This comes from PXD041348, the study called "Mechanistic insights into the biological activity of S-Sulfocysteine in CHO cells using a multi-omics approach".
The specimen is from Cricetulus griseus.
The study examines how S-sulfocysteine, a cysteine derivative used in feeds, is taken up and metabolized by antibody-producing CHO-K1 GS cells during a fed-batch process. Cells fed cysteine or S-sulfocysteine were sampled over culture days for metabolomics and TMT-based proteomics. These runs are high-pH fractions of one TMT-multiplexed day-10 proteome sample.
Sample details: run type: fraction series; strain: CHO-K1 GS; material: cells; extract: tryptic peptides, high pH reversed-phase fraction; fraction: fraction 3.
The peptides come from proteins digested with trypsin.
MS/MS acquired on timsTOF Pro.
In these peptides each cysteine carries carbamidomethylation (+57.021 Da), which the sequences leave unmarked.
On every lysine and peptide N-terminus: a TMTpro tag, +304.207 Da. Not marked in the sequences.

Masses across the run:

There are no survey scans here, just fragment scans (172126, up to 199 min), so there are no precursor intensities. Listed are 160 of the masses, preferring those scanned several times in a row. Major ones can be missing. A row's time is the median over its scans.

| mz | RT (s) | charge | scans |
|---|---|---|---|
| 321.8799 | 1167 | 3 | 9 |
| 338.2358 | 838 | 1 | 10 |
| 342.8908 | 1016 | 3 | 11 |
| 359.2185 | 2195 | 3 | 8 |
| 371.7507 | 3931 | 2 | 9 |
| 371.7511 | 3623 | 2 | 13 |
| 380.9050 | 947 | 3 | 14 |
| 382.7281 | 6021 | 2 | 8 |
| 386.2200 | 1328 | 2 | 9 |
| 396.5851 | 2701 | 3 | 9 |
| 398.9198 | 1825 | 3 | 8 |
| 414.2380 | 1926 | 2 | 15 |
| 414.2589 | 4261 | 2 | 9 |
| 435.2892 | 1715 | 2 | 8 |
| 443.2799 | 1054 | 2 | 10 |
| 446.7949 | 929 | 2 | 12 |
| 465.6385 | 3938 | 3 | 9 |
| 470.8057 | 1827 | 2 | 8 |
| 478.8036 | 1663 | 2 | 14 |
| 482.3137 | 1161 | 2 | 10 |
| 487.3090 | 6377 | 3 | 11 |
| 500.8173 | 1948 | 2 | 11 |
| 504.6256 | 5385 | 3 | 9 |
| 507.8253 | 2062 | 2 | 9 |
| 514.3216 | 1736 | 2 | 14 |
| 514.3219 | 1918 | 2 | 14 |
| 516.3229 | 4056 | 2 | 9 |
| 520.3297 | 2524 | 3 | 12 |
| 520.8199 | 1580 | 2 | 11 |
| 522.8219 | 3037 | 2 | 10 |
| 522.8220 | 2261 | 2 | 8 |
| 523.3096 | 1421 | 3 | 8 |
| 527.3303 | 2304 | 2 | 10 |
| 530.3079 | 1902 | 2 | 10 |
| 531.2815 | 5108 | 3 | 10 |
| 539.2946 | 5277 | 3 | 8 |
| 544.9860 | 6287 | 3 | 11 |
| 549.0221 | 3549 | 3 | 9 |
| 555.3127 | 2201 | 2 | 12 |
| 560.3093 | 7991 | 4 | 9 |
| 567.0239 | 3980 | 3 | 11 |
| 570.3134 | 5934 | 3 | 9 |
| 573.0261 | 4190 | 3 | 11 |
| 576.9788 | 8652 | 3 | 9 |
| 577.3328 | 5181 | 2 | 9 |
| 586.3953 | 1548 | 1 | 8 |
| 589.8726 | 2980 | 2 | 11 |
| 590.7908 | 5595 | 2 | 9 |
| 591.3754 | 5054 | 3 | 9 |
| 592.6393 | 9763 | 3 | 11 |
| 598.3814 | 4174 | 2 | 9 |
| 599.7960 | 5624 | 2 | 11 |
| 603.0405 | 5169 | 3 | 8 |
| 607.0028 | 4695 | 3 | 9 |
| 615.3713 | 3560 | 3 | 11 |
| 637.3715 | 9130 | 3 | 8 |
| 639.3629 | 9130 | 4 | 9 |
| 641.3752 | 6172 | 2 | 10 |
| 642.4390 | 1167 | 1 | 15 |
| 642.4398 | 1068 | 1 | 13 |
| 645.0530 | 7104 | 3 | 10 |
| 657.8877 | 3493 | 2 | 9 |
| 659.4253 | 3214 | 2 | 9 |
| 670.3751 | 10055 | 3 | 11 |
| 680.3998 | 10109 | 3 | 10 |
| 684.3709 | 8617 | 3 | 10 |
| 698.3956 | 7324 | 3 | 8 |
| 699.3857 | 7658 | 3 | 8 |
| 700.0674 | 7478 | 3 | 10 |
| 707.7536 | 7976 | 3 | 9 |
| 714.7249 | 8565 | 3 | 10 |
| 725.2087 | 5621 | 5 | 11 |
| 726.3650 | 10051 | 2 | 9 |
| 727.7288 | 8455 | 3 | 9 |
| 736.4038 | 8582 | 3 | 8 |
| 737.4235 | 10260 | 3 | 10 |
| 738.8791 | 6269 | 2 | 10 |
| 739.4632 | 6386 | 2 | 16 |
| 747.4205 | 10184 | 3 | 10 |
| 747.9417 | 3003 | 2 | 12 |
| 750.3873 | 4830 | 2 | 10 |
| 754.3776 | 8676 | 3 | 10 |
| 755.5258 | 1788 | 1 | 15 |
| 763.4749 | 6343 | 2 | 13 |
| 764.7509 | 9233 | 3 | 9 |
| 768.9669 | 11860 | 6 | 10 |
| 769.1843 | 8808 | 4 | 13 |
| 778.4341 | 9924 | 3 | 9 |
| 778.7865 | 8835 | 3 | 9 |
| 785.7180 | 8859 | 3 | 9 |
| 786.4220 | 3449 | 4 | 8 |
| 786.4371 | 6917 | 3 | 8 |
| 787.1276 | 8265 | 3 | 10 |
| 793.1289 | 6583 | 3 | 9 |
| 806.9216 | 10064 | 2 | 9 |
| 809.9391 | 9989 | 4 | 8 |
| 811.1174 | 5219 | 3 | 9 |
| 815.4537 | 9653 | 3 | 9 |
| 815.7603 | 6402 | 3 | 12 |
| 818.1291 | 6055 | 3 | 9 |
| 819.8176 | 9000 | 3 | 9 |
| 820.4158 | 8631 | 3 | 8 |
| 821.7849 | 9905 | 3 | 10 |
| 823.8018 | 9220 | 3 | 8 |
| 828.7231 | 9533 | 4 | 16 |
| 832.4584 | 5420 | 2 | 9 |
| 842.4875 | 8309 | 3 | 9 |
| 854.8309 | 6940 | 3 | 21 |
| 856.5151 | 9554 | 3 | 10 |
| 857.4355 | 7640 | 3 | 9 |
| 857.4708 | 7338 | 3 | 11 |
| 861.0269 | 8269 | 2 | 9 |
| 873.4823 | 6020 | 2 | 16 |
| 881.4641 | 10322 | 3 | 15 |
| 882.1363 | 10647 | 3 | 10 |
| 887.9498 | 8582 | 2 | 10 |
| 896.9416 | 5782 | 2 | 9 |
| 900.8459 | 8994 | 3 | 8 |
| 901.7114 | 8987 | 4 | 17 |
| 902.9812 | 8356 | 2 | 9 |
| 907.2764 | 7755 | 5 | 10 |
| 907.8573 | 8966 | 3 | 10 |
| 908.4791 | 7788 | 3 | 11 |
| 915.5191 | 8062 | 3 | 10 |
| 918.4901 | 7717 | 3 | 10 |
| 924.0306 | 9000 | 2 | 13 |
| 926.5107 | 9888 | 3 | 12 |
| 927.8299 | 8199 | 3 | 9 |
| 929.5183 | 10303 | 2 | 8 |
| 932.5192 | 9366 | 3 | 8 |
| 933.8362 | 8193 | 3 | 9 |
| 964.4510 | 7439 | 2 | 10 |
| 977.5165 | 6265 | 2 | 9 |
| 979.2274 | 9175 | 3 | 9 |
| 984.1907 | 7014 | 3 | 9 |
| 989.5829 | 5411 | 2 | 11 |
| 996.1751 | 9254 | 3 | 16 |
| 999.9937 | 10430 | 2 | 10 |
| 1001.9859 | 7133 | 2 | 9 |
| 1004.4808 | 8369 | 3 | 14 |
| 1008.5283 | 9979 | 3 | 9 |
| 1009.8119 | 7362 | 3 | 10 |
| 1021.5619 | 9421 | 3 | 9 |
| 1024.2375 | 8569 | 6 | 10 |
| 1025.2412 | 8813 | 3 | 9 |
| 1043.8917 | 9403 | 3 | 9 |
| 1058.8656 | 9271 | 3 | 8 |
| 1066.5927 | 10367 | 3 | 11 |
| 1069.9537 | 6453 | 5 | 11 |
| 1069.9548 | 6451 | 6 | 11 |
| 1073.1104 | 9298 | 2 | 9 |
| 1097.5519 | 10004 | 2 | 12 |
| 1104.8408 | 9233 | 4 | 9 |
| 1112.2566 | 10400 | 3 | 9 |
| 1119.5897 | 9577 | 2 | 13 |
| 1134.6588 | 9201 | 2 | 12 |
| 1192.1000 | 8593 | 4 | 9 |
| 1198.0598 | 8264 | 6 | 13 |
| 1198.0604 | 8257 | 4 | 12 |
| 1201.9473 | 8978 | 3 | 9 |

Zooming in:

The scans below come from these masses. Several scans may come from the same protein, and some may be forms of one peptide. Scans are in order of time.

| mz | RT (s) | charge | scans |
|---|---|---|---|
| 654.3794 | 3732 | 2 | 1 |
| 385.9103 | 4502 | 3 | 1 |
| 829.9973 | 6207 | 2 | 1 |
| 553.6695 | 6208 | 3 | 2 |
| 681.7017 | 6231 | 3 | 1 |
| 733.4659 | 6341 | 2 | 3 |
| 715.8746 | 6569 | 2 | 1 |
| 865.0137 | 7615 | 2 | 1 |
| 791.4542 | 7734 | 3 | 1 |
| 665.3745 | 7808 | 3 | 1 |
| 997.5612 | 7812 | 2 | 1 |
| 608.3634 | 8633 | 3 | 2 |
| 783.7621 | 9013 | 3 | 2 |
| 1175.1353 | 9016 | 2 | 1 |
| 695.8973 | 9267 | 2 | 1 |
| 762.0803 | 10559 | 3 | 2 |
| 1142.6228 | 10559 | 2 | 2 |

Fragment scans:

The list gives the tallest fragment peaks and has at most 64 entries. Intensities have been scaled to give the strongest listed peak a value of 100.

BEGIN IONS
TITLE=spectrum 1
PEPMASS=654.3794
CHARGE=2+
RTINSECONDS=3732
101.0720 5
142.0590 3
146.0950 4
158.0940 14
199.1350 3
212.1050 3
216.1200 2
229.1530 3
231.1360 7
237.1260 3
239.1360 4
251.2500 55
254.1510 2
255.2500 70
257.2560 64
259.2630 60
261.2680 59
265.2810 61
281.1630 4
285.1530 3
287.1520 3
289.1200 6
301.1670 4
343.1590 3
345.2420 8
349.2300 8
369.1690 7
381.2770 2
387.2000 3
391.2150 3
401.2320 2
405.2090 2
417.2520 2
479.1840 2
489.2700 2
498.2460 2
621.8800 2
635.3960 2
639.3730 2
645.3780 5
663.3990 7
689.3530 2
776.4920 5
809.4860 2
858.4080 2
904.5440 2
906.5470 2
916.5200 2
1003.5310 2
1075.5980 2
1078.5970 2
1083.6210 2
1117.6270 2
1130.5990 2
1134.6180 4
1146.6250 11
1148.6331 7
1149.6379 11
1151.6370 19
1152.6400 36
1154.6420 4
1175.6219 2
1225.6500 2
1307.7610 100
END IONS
Top hit: SLGTIQQTR (90%)
Assignments: 101.07 immonium Q, 158.09 y1-NH3+, 387.20 y3-NH3+, 645.38 y5+, 663.40 b4+, 776.49 b5+, 904.54 b6+, 916.52 y8+, 1307.76 p+

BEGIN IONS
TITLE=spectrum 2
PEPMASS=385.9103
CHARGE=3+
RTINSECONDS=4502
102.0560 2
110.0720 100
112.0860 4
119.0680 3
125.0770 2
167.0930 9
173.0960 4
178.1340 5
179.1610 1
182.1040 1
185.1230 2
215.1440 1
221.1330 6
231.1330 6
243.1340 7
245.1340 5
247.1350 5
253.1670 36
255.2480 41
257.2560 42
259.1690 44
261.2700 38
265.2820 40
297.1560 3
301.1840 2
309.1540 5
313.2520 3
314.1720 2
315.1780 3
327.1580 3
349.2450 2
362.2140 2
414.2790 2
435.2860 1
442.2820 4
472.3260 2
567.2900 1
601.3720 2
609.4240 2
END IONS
Top hit: HLEAILR (85%)
Assignments: 102.06 immonium E, 110.07 immonium H, 112.09 immonium R-NH3, 301.18 y5++, 314.17 internal-LEA, 414.28 a1+, 442.28 b1+, 472.33 y4+, 601.37 y5+

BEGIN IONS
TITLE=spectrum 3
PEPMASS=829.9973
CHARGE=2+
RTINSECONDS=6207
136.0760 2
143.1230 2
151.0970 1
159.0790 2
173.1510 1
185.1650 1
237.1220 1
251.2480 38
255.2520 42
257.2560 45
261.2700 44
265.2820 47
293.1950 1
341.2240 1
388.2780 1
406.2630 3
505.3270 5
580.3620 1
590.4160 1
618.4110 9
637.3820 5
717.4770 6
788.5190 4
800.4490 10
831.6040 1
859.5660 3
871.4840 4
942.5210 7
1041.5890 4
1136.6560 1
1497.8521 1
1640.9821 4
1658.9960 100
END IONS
Top hit: TVLVAAYGEK (99%)
Assignments: 136.08 immonium Y, 406.26 b1+, 505.33 b2+, 580.36 y2+, 590.42 a3+, 618.41 b3+, 637.38 y3+, 717.48 b4+, 788.52 b5+, 800.45 y4+, 859.57 b6+, 871.48 y5+, 942.52 y6+, 1041.59 y7+, 1136.66 y8-H2O+, 1659.00 p+

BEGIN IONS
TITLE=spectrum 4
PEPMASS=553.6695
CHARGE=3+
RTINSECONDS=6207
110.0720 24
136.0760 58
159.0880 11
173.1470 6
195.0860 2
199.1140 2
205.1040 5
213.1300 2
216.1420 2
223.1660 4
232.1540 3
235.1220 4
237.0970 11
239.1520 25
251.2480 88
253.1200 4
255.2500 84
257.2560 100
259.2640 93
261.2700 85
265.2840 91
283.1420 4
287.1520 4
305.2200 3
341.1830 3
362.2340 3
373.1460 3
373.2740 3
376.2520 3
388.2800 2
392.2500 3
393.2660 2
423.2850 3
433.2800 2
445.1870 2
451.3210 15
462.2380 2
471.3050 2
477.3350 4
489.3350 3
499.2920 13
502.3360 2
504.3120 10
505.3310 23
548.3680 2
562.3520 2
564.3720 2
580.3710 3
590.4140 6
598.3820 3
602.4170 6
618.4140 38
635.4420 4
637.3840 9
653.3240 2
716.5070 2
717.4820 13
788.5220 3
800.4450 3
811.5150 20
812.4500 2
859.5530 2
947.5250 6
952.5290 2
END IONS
The same neutral mass as scan 3, in a different charge state and at about the same time. The peaks in common include scan 3's b2+, b3+, b4+, b5+, b6+, y2+, y3+ and y4+.
Top hit: TVLVAAYGEK (99%)
Assignments: 136.08 immonium Y, 451.32 y1+, 477.34 a2+, 505.33 b2+, 562.35 y2-H2O+, 580.37 y2+, 590.41 a3+, 618.41 b3+, 637.38 y3+, 717.48 b4+, 788.52 b5+, 800.45 y4+, 859.55 b6+

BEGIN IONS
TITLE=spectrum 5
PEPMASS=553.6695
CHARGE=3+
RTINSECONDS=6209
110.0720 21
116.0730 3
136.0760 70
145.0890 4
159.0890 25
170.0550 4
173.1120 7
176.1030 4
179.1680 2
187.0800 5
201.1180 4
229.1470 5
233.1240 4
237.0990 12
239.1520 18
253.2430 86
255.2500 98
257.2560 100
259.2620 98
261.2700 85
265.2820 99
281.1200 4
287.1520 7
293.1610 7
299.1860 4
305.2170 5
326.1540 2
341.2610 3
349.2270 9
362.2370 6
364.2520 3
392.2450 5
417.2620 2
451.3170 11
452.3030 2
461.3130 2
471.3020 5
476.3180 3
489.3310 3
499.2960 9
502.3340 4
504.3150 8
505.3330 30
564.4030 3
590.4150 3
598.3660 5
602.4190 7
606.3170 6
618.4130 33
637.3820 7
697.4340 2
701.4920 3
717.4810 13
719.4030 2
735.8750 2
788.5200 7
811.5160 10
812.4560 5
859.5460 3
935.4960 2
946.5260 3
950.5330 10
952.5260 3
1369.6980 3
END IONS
Same precursor as scan 4 and at about the same time. Shared peaks include that scan's b2+, b3+, b4+, b5+, b6+, y1+ and y3+.
Top hit: TVLVAAYGEK (99%)
Assignments: 136.08 immonium Y, 451.32 y1+, 505.33 b2+, 590.42 a3+, 618.41 b3+, 637.38 y3+, 717.48 b4+, 788.52 b5+, 859.55 b6+

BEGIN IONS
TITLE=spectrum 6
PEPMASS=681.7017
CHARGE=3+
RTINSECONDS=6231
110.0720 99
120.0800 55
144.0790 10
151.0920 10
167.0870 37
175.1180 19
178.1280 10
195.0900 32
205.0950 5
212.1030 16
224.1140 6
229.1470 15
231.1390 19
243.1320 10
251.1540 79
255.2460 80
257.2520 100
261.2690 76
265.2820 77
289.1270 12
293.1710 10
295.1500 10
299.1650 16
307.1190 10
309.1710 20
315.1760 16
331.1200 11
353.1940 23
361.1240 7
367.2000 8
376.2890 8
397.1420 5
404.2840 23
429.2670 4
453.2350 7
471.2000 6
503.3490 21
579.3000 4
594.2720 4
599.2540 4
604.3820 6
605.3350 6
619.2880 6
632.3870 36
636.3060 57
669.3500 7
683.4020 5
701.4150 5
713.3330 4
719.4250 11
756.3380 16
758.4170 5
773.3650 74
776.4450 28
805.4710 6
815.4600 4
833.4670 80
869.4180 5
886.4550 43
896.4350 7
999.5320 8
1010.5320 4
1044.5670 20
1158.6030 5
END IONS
Top hit: VVESGGPNILHGFEQR (99%)
Assignments: 110.07 immonium H, 120.08 immonium F, 175.12 y1+, 205.10 internal-GF, 212.10 internal-PN, 376.29 a1+, 404.28 b1+, 471.20 internal-HGFE, 503.35 b2+, 619.29 y5-NH3+, 632.39 b3+, 636.31 y5+, 701.42 b4-H2O+, 719.43 b4+, 756.34 y6-NH3+, 773.37 y6+, 776.45 b5+, 805.47 a6+, 815.46 b6-H2O+, 833.47 b6+, 869.42 y7-NH3+, 886.46 y7+, 999.53 y8+, 1044.57 b8+

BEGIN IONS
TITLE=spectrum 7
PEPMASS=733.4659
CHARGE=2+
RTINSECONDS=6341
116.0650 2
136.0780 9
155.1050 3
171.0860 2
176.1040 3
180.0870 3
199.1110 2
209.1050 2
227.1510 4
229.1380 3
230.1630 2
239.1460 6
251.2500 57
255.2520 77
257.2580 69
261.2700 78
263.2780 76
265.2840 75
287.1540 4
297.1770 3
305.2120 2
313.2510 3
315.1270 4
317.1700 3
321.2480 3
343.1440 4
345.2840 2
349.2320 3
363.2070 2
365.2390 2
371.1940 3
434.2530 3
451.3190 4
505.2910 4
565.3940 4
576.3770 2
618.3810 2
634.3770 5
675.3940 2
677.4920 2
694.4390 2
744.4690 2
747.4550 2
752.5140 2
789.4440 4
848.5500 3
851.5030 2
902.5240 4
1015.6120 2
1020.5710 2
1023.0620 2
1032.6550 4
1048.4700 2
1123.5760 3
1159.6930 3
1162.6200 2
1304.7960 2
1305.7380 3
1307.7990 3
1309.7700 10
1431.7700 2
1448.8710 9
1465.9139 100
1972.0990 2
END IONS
Top hit: EALGNIIK (90%)
Assignments: 305.21 whole tag, 434.25 b1+, 451.32 y1+, 505.29 b2+, 618.38 b3+, 675.39 b4+, 677.49 y3+, 789.44 b5+, 848.55 y5+, 902.52 b6+, 1015.61 b7+, 1032.66 y7+, 1465.91 p+

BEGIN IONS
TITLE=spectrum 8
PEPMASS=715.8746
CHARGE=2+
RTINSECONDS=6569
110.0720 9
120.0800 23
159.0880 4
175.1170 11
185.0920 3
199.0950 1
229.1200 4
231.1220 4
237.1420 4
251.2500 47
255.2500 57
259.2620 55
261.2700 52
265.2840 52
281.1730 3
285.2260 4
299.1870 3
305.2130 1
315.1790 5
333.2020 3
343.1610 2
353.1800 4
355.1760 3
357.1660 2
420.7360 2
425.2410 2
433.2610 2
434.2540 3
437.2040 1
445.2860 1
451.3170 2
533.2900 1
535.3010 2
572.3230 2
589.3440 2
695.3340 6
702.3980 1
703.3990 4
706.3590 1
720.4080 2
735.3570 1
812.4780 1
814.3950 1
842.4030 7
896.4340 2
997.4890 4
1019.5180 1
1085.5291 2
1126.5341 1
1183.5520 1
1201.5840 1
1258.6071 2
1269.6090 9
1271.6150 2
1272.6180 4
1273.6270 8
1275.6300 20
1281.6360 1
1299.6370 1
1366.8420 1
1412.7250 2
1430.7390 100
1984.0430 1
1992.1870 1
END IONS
Top hit: ETCFPFAVR (90%)
Assignments: 120.08 immonium F, 175.12 y1+, 305.21 whole tag, 434.25 b1+, 535.30 b2+, 572.32 y5-NH3+, 589.34 y5+, 695.33 b3+, 842.40 b4+, 896.43 y7+, 997.49 y8+, 1430.74 p+

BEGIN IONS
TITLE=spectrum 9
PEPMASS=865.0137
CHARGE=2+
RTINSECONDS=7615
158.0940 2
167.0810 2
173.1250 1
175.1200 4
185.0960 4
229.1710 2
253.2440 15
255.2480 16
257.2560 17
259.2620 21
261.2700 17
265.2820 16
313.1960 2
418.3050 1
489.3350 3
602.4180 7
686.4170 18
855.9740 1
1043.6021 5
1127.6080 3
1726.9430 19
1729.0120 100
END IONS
Top hit: LALPQTDPSLLTR (90%)
Assignments: 158.09 y1-NH3+, 175.12 y1+, 418.31 b1+, 489.34 b2+, 602.42 b3+, 686.42 y6+, 1043.60 b7+, 1127.61 y10+, 1729.01 p+

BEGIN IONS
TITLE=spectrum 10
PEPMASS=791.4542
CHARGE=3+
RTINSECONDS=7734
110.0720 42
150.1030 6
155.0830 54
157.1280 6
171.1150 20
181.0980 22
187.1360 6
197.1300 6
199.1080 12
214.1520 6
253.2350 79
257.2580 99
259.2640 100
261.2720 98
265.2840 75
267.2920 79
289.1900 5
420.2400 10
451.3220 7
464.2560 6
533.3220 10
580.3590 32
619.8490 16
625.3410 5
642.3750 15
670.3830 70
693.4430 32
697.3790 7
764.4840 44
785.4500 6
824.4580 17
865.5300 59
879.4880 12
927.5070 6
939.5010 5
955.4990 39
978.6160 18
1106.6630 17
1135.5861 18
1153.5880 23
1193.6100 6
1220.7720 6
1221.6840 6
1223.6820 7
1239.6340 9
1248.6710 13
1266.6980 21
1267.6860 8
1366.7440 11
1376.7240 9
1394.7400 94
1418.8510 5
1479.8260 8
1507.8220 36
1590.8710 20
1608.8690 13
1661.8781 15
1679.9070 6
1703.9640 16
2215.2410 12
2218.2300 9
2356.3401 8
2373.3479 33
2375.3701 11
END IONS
Top hit: DLHPGMPTIQITALEK (99%)
Assignments: 110.07 immonium H, 155.08 internal-PG, 181.10 internal-PT-H2O, 199.11 internal-PT, 420.24 b1+, 451.32 y1+, 533.32 b2+, 580.36 y2+, 670.38 b3+, 693.44 y3+, 764.48 y4+, 785.45 p-H2O+++, 824.46 b5+, 865.53 y5+, 927.51 a6+, 955.50 b6+, 978.62 y6+, 1106.66 y7+, 1135.59 b8-H2O+, 1153.59 b8+, 1248.67 b9-H2O+, 1266.70 b9+, 1366.74 a10+, 1376.72 b10-H2O+, 1394.74 b10+, 1479.83 a11+, 1507.82 b11+, 1590.87 b12-H2O+, 1608.87 b12+, 1661.88 b13-H2O+, 1679.91 b13+

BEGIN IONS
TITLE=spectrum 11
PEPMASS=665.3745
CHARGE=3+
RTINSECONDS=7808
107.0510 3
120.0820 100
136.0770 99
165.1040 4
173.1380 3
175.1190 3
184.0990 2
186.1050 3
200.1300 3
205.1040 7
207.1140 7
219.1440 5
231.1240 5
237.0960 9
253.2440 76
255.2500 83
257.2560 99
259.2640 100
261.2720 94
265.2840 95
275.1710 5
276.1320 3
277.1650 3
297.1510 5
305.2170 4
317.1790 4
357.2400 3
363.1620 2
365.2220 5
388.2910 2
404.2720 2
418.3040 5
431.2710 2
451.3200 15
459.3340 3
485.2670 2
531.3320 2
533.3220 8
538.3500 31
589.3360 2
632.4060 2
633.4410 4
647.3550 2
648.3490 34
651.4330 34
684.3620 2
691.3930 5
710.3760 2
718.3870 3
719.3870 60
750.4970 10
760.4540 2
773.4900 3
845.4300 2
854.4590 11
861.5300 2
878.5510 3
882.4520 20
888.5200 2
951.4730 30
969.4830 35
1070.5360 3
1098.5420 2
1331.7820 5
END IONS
Top hit: LDDAYSFQVISK (99%)
Assignments: 120.08 immonium F, 136.08 immonium Y, 276.13 internal-FQ, 363.16 internal-SFQ, 418.30 b1+, 431.27 y5-NH3++, 451.32 y1+, 533.32 b2+, 538.35 y2+, 648.35 b3+, 651.43 y3+, 691.39 a4+, 719.39 b4+, 750.50 y4+, 854.46 a5+, 861.53 y5-NH3+, 878.55 y5+, 882.45 b5+, 951.47 b6-H2O+, 969.48 b6+, 1098.54 b7-H2O+

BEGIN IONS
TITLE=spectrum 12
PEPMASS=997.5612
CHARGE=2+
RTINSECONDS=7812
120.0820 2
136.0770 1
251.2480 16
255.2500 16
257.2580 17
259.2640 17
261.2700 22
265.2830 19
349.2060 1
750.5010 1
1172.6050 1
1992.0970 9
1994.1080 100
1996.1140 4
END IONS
Top hit: LDDAYSFQVISK (60%)
Assignments: 120.08 immonium F, 136.08 immonium Y, 750.50 y4+, 1994.11 p+

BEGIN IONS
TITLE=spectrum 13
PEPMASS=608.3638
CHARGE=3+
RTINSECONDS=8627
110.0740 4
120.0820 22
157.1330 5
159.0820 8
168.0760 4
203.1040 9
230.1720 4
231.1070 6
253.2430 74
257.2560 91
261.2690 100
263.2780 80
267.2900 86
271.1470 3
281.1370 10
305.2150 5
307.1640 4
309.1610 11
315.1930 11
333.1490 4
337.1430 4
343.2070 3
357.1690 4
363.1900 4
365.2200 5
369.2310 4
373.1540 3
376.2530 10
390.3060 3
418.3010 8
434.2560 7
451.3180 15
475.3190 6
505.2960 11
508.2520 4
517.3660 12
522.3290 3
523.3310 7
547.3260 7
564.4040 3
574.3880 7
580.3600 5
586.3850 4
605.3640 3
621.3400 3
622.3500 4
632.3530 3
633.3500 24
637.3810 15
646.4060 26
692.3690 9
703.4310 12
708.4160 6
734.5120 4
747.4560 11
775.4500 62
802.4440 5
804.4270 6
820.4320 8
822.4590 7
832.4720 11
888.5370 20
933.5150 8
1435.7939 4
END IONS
Top hit: LVEELINAGEK (99%)
Assignments: 305.22 whole tag, 390.31 a1+, 418.30 b1+, 451.32 y1+, 517.37 b2+, 580.36 y2+, 637.38 y3+, 646.41 b3+, 708.42 y4+, 747.46 a4+, 775.45 b4+, 822.46 y5+, 888.54 b5+
Apparently also in the isolation window: EAQVSALQALFGER (3+), giving 508.25 y4+, 633.35 b3+, 692.37 y6+, 820.43 y7+, 933.52 y8+

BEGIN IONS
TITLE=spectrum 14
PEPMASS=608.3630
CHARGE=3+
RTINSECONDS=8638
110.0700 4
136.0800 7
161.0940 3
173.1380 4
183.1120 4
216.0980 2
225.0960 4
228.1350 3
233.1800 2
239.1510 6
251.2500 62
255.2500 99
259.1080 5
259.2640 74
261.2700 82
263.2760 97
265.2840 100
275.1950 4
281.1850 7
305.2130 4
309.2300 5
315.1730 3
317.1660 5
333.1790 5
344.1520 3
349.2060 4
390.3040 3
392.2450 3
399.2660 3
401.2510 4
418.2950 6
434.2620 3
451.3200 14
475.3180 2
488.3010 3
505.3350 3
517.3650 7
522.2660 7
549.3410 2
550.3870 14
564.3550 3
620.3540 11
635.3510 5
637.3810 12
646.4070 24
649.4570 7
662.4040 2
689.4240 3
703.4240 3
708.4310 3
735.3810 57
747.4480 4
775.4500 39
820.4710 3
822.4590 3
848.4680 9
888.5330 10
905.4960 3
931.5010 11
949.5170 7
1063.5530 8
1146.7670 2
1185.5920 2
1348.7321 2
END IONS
Same precursor as scan 13 and at about the same time. Recurring here: that scan's b1+, b2+, b3+, b4+, b5+, y1+, y3+ and y5+.
Top hit: LVEELINAGEK (90%)
Assignments: 305.21 whole tag, 390.30 a1+, 418.30 b1+, 451.32 y1+, 517.37 b2+, 620.35 y3-NH3+, 637.38 y3+, 646.41 b3+, 775.45 b4+, 822.46 y5+, 888.53 b5+

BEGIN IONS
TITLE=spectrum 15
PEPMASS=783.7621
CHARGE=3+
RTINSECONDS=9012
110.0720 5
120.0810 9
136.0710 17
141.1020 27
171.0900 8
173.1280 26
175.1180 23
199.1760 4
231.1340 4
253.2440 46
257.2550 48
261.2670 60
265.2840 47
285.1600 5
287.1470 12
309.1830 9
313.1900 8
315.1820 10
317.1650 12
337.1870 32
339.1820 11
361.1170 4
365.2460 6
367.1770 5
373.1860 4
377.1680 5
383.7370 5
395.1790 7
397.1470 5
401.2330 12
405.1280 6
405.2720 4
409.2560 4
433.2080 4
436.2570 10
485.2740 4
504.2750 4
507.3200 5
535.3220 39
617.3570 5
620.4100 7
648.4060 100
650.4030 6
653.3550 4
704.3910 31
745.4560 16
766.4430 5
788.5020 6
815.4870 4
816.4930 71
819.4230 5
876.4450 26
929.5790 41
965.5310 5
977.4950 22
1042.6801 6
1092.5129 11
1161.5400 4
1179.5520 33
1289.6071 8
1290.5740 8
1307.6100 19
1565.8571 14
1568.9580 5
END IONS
Top hit: MVIPALIQSDTGDSLEVTR (99%)
Assignments: 175.12 y1+, 309.18 y5++, 436.26 b1+, 504.28 y4+, 507.32 a2+, 535.32 b2+, 617.36 y5+, 620.41 a3+, 648.41 b3+, 704.39 y6+, 745.46 b4+, 788.50 a5+, 816.49 b5+, 819.42 y7+, 876.45 y8+, 929.58 b6+, 977.50 y9+, 1042.68 b7+, 1092.51 y10+, 1161.54 y11-H2O+, 1179.55 y11+, 1289.61 y12-H2O+, 1290.57 y12-NH3+, 1307.61 y12+

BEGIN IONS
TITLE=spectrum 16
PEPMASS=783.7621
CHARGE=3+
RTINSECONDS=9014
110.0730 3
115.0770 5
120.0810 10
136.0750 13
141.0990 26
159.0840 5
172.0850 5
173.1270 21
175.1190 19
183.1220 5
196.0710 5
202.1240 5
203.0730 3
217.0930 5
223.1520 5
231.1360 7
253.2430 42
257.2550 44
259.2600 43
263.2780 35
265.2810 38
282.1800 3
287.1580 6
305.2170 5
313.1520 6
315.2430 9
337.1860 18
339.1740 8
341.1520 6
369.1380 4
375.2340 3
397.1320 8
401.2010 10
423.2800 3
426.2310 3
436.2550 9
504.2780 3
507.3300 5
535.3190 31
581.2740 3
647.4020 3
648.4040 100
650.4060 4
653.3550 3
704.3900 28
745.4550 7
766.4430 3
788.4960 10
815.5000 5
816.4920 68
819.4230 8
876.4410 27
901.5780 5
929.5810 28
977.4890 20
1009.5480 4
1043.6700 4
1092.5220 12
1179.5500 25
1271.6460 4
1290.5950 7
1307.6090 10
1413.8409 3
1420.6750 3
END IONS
Same precursor as scan 15 and at about the same time. The peaks in common include scan 15's y4+, y6+, y7+, y8+, y9+, y10+, y11+ and y12+.
Top hit: MVIPALIQSDTGDSLEVTR (99%)
Assignments: 175.12 y1+, 282.18 internal-IPA, 375.23 y3+, 436.26 b1+, 504.28 y4+, 507.33 a2+, 535.32 b2+, 581.27 y11-H2O++, 648.40 b3+, 704.39 y6+, 745.46 b4+, 788.50 a5+, 816.49 b5+, 819.42 y7+, 876.44 y8+, 929.58 b6+, 977.49 y9+, 1092.52 y10+, 1179.55 y11+, 1290.60 y12-NH3+, 1307.61 y12+, 1420.68 y13+

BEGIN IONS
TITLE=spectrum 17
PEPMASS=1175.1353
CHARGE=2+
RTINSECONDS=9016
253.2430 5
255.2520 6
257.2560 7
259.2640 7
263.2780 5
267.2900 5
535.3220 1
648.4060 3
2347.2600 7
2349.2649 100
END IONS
Top hit: MVIPALIQSDTGDSLEVTR (60%)
Assignments: 535.32 b2+, 648.41 b3+, 2349.26 p+

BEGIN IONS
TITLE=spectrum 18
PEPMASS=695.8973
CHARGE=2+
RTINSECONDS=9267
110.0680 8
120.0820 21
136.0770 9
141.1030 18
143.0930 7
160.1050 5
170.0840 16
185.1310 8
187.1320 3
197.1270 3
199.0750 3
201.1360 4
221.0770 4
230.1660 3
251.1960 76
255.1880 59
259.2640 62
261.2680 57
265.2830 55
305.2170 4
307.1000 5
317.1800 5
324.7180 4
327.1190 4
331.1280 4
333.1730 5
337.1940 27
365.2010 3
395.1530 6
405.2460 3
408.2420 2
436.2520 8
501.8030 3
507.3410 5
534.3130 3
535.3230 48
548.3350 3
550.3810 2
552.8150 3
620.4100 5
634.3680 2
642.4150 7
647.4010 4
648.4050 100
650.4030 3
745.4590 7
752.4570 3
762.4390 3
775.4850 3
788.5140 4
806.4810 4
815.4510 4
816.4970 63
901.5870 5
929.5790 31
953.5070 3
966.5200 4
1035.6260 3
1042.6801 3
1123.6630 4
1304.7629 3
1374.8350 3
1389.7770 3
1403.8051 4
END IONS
Relative to scan 15, this peptide measures about 958.48 Da lighter. The peaks in common include scan 15's b1+, b2+, b3+, b4+, b5+ and b6+.
Top hit: MVIPALIQSD (99%)
Assignments: 221.08 y2+, 331.13 y3-H2O+, 436.25 b1+, 535.32 b2+, 620.41 a3+, 648.41 b3+, 745.46 b4+, 816.50 b5+, 901.59 a6+, 929.58 b6+

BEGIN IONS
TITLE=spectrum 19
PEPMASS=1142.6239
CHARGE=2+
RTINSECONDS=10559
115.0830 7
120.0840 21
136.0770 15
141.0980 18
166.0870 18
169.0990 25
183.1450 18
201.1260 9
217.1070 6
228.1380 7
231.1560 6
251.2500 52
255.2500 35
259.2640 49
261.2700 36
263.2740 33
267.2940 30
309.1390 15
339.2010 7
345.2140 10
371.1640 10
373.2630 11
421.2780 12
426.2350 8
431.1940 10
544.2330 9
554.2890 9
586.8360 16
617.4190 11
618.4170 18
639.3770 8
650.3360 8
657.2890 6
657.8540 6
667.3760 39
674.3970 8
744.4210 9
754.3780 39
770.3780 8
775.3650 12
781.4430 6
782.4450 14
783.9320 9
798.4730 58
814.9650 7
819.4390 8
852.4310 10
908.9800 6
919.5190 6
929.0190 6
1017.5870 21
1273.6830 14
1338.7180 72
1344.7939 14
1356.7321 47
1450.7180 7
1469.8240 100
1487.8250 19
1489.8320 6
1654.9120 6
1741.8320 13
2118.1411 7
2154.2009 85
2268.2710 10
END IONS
Top hit: TIQQLETLLGEPLQSYF (90%)
Assignments: 136.08 immonium Y, 166.09 y1+, 544.23 y4+, 754.38 y6+, 1017.59 b6+, 1344.79 b9+

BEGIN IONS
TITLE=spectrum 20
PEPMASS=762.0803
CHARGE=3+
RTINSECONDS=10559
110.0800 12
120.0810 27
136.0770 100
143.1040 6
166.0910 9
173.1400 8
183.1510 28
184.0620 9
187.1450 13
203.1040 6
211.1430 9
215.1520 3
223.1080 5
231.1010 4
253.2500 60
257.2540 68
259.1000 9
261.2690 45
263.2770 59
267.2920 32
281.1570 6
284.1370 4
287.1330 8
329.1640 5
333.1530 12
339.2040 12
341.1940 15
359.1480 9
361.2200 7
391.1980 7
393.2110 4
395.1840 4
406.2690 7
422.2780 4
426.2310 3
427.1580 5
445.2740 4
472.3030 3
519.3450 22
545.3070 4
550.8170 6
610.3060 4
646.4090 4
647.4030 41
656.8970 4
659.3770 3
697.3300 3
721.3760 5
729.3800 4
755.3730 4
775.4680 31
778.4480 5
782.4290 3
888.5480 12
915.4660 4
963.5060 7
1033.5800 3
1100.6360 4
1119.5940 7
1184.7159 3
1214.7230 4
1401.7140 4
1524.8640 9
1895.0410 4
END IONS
Top hit: TIQQLETLLGEPLQSYF (90%)
Assignments: 120.08 immonium F, 136.08 immonium Y, 339.20 internal-PLQ, 406.27 b1+, 519.35 b2+, 647.40 b3+, 775.47 b4+, 888.55 b5+, 1100.64 b7-H2O+

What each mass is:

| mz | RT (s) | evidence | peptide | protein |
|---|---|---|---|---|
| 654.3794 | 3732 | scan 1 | SLGTIQQTR | Heatr1 |
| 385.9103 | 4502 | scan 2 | HLEAILR | Heatr1 |
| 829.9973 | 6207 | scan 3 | TVLVAAYGEK | Heatr1 |
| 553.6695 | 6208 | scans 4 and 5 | TVLVAAYGEK | Heatr1 |
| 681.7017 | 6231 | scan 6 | VVESGGPNILHGFEQR | Heatr1 |
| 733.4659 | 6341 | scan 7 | EALGNIIK | Heatr1 |
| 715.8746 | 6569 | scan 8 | ETCFPFAVR | Heatr1 |
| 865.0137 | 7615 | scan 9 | LALPQTDPSLLTR | Heatr1 |
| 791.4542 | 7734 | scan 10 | DLHPGMPTIQITALEK | Heatr1 |
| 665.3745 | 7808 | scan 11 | LDDAYSFQVISK | Heatr1 |
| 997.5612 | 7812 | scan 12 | LDDAYSFQVISK (uncertain) | Heatr1, if the peptide is right |
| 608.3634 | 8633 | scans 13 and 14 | LVEELINAGEK | Heatr1 |
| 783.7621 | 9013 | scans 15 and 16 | MVIPALIQSDTGDSLEVTR | Heatr1 |
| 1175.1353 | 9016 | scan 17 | MVIPALIQSDTGDSLEVTR (uncertain) | Heatr1, if the peptide is right |
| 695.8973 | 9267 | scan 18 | MVIPALIQSD | Heatr1 |
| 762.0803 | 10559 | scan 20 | TIQQLETLLGEPLQSYF | Heatr1 |
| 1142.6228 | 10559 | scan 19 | TIQQLETLLGEPLQSYF | Heatr1 |

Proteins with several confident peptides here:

- Scans 1, 2, 3, 4, 5, 6, 7, 8, 9, 10, 11, 13, 14, 15, 16, 18, 19 and 20: 13 peptides of HEAT repeat-containing protein 1 (Heatr1, A0A8C2MP98). These scans cover residues 11-23, 378-384, 642-649, 683-693, 720-728, 1094-1109, 1173-1181, 1337-1348, 1352-1370, 1427-1436, 1533-1548 and 2127-2143 of its 2143 residues. Scans 12 and 17 may belong here too.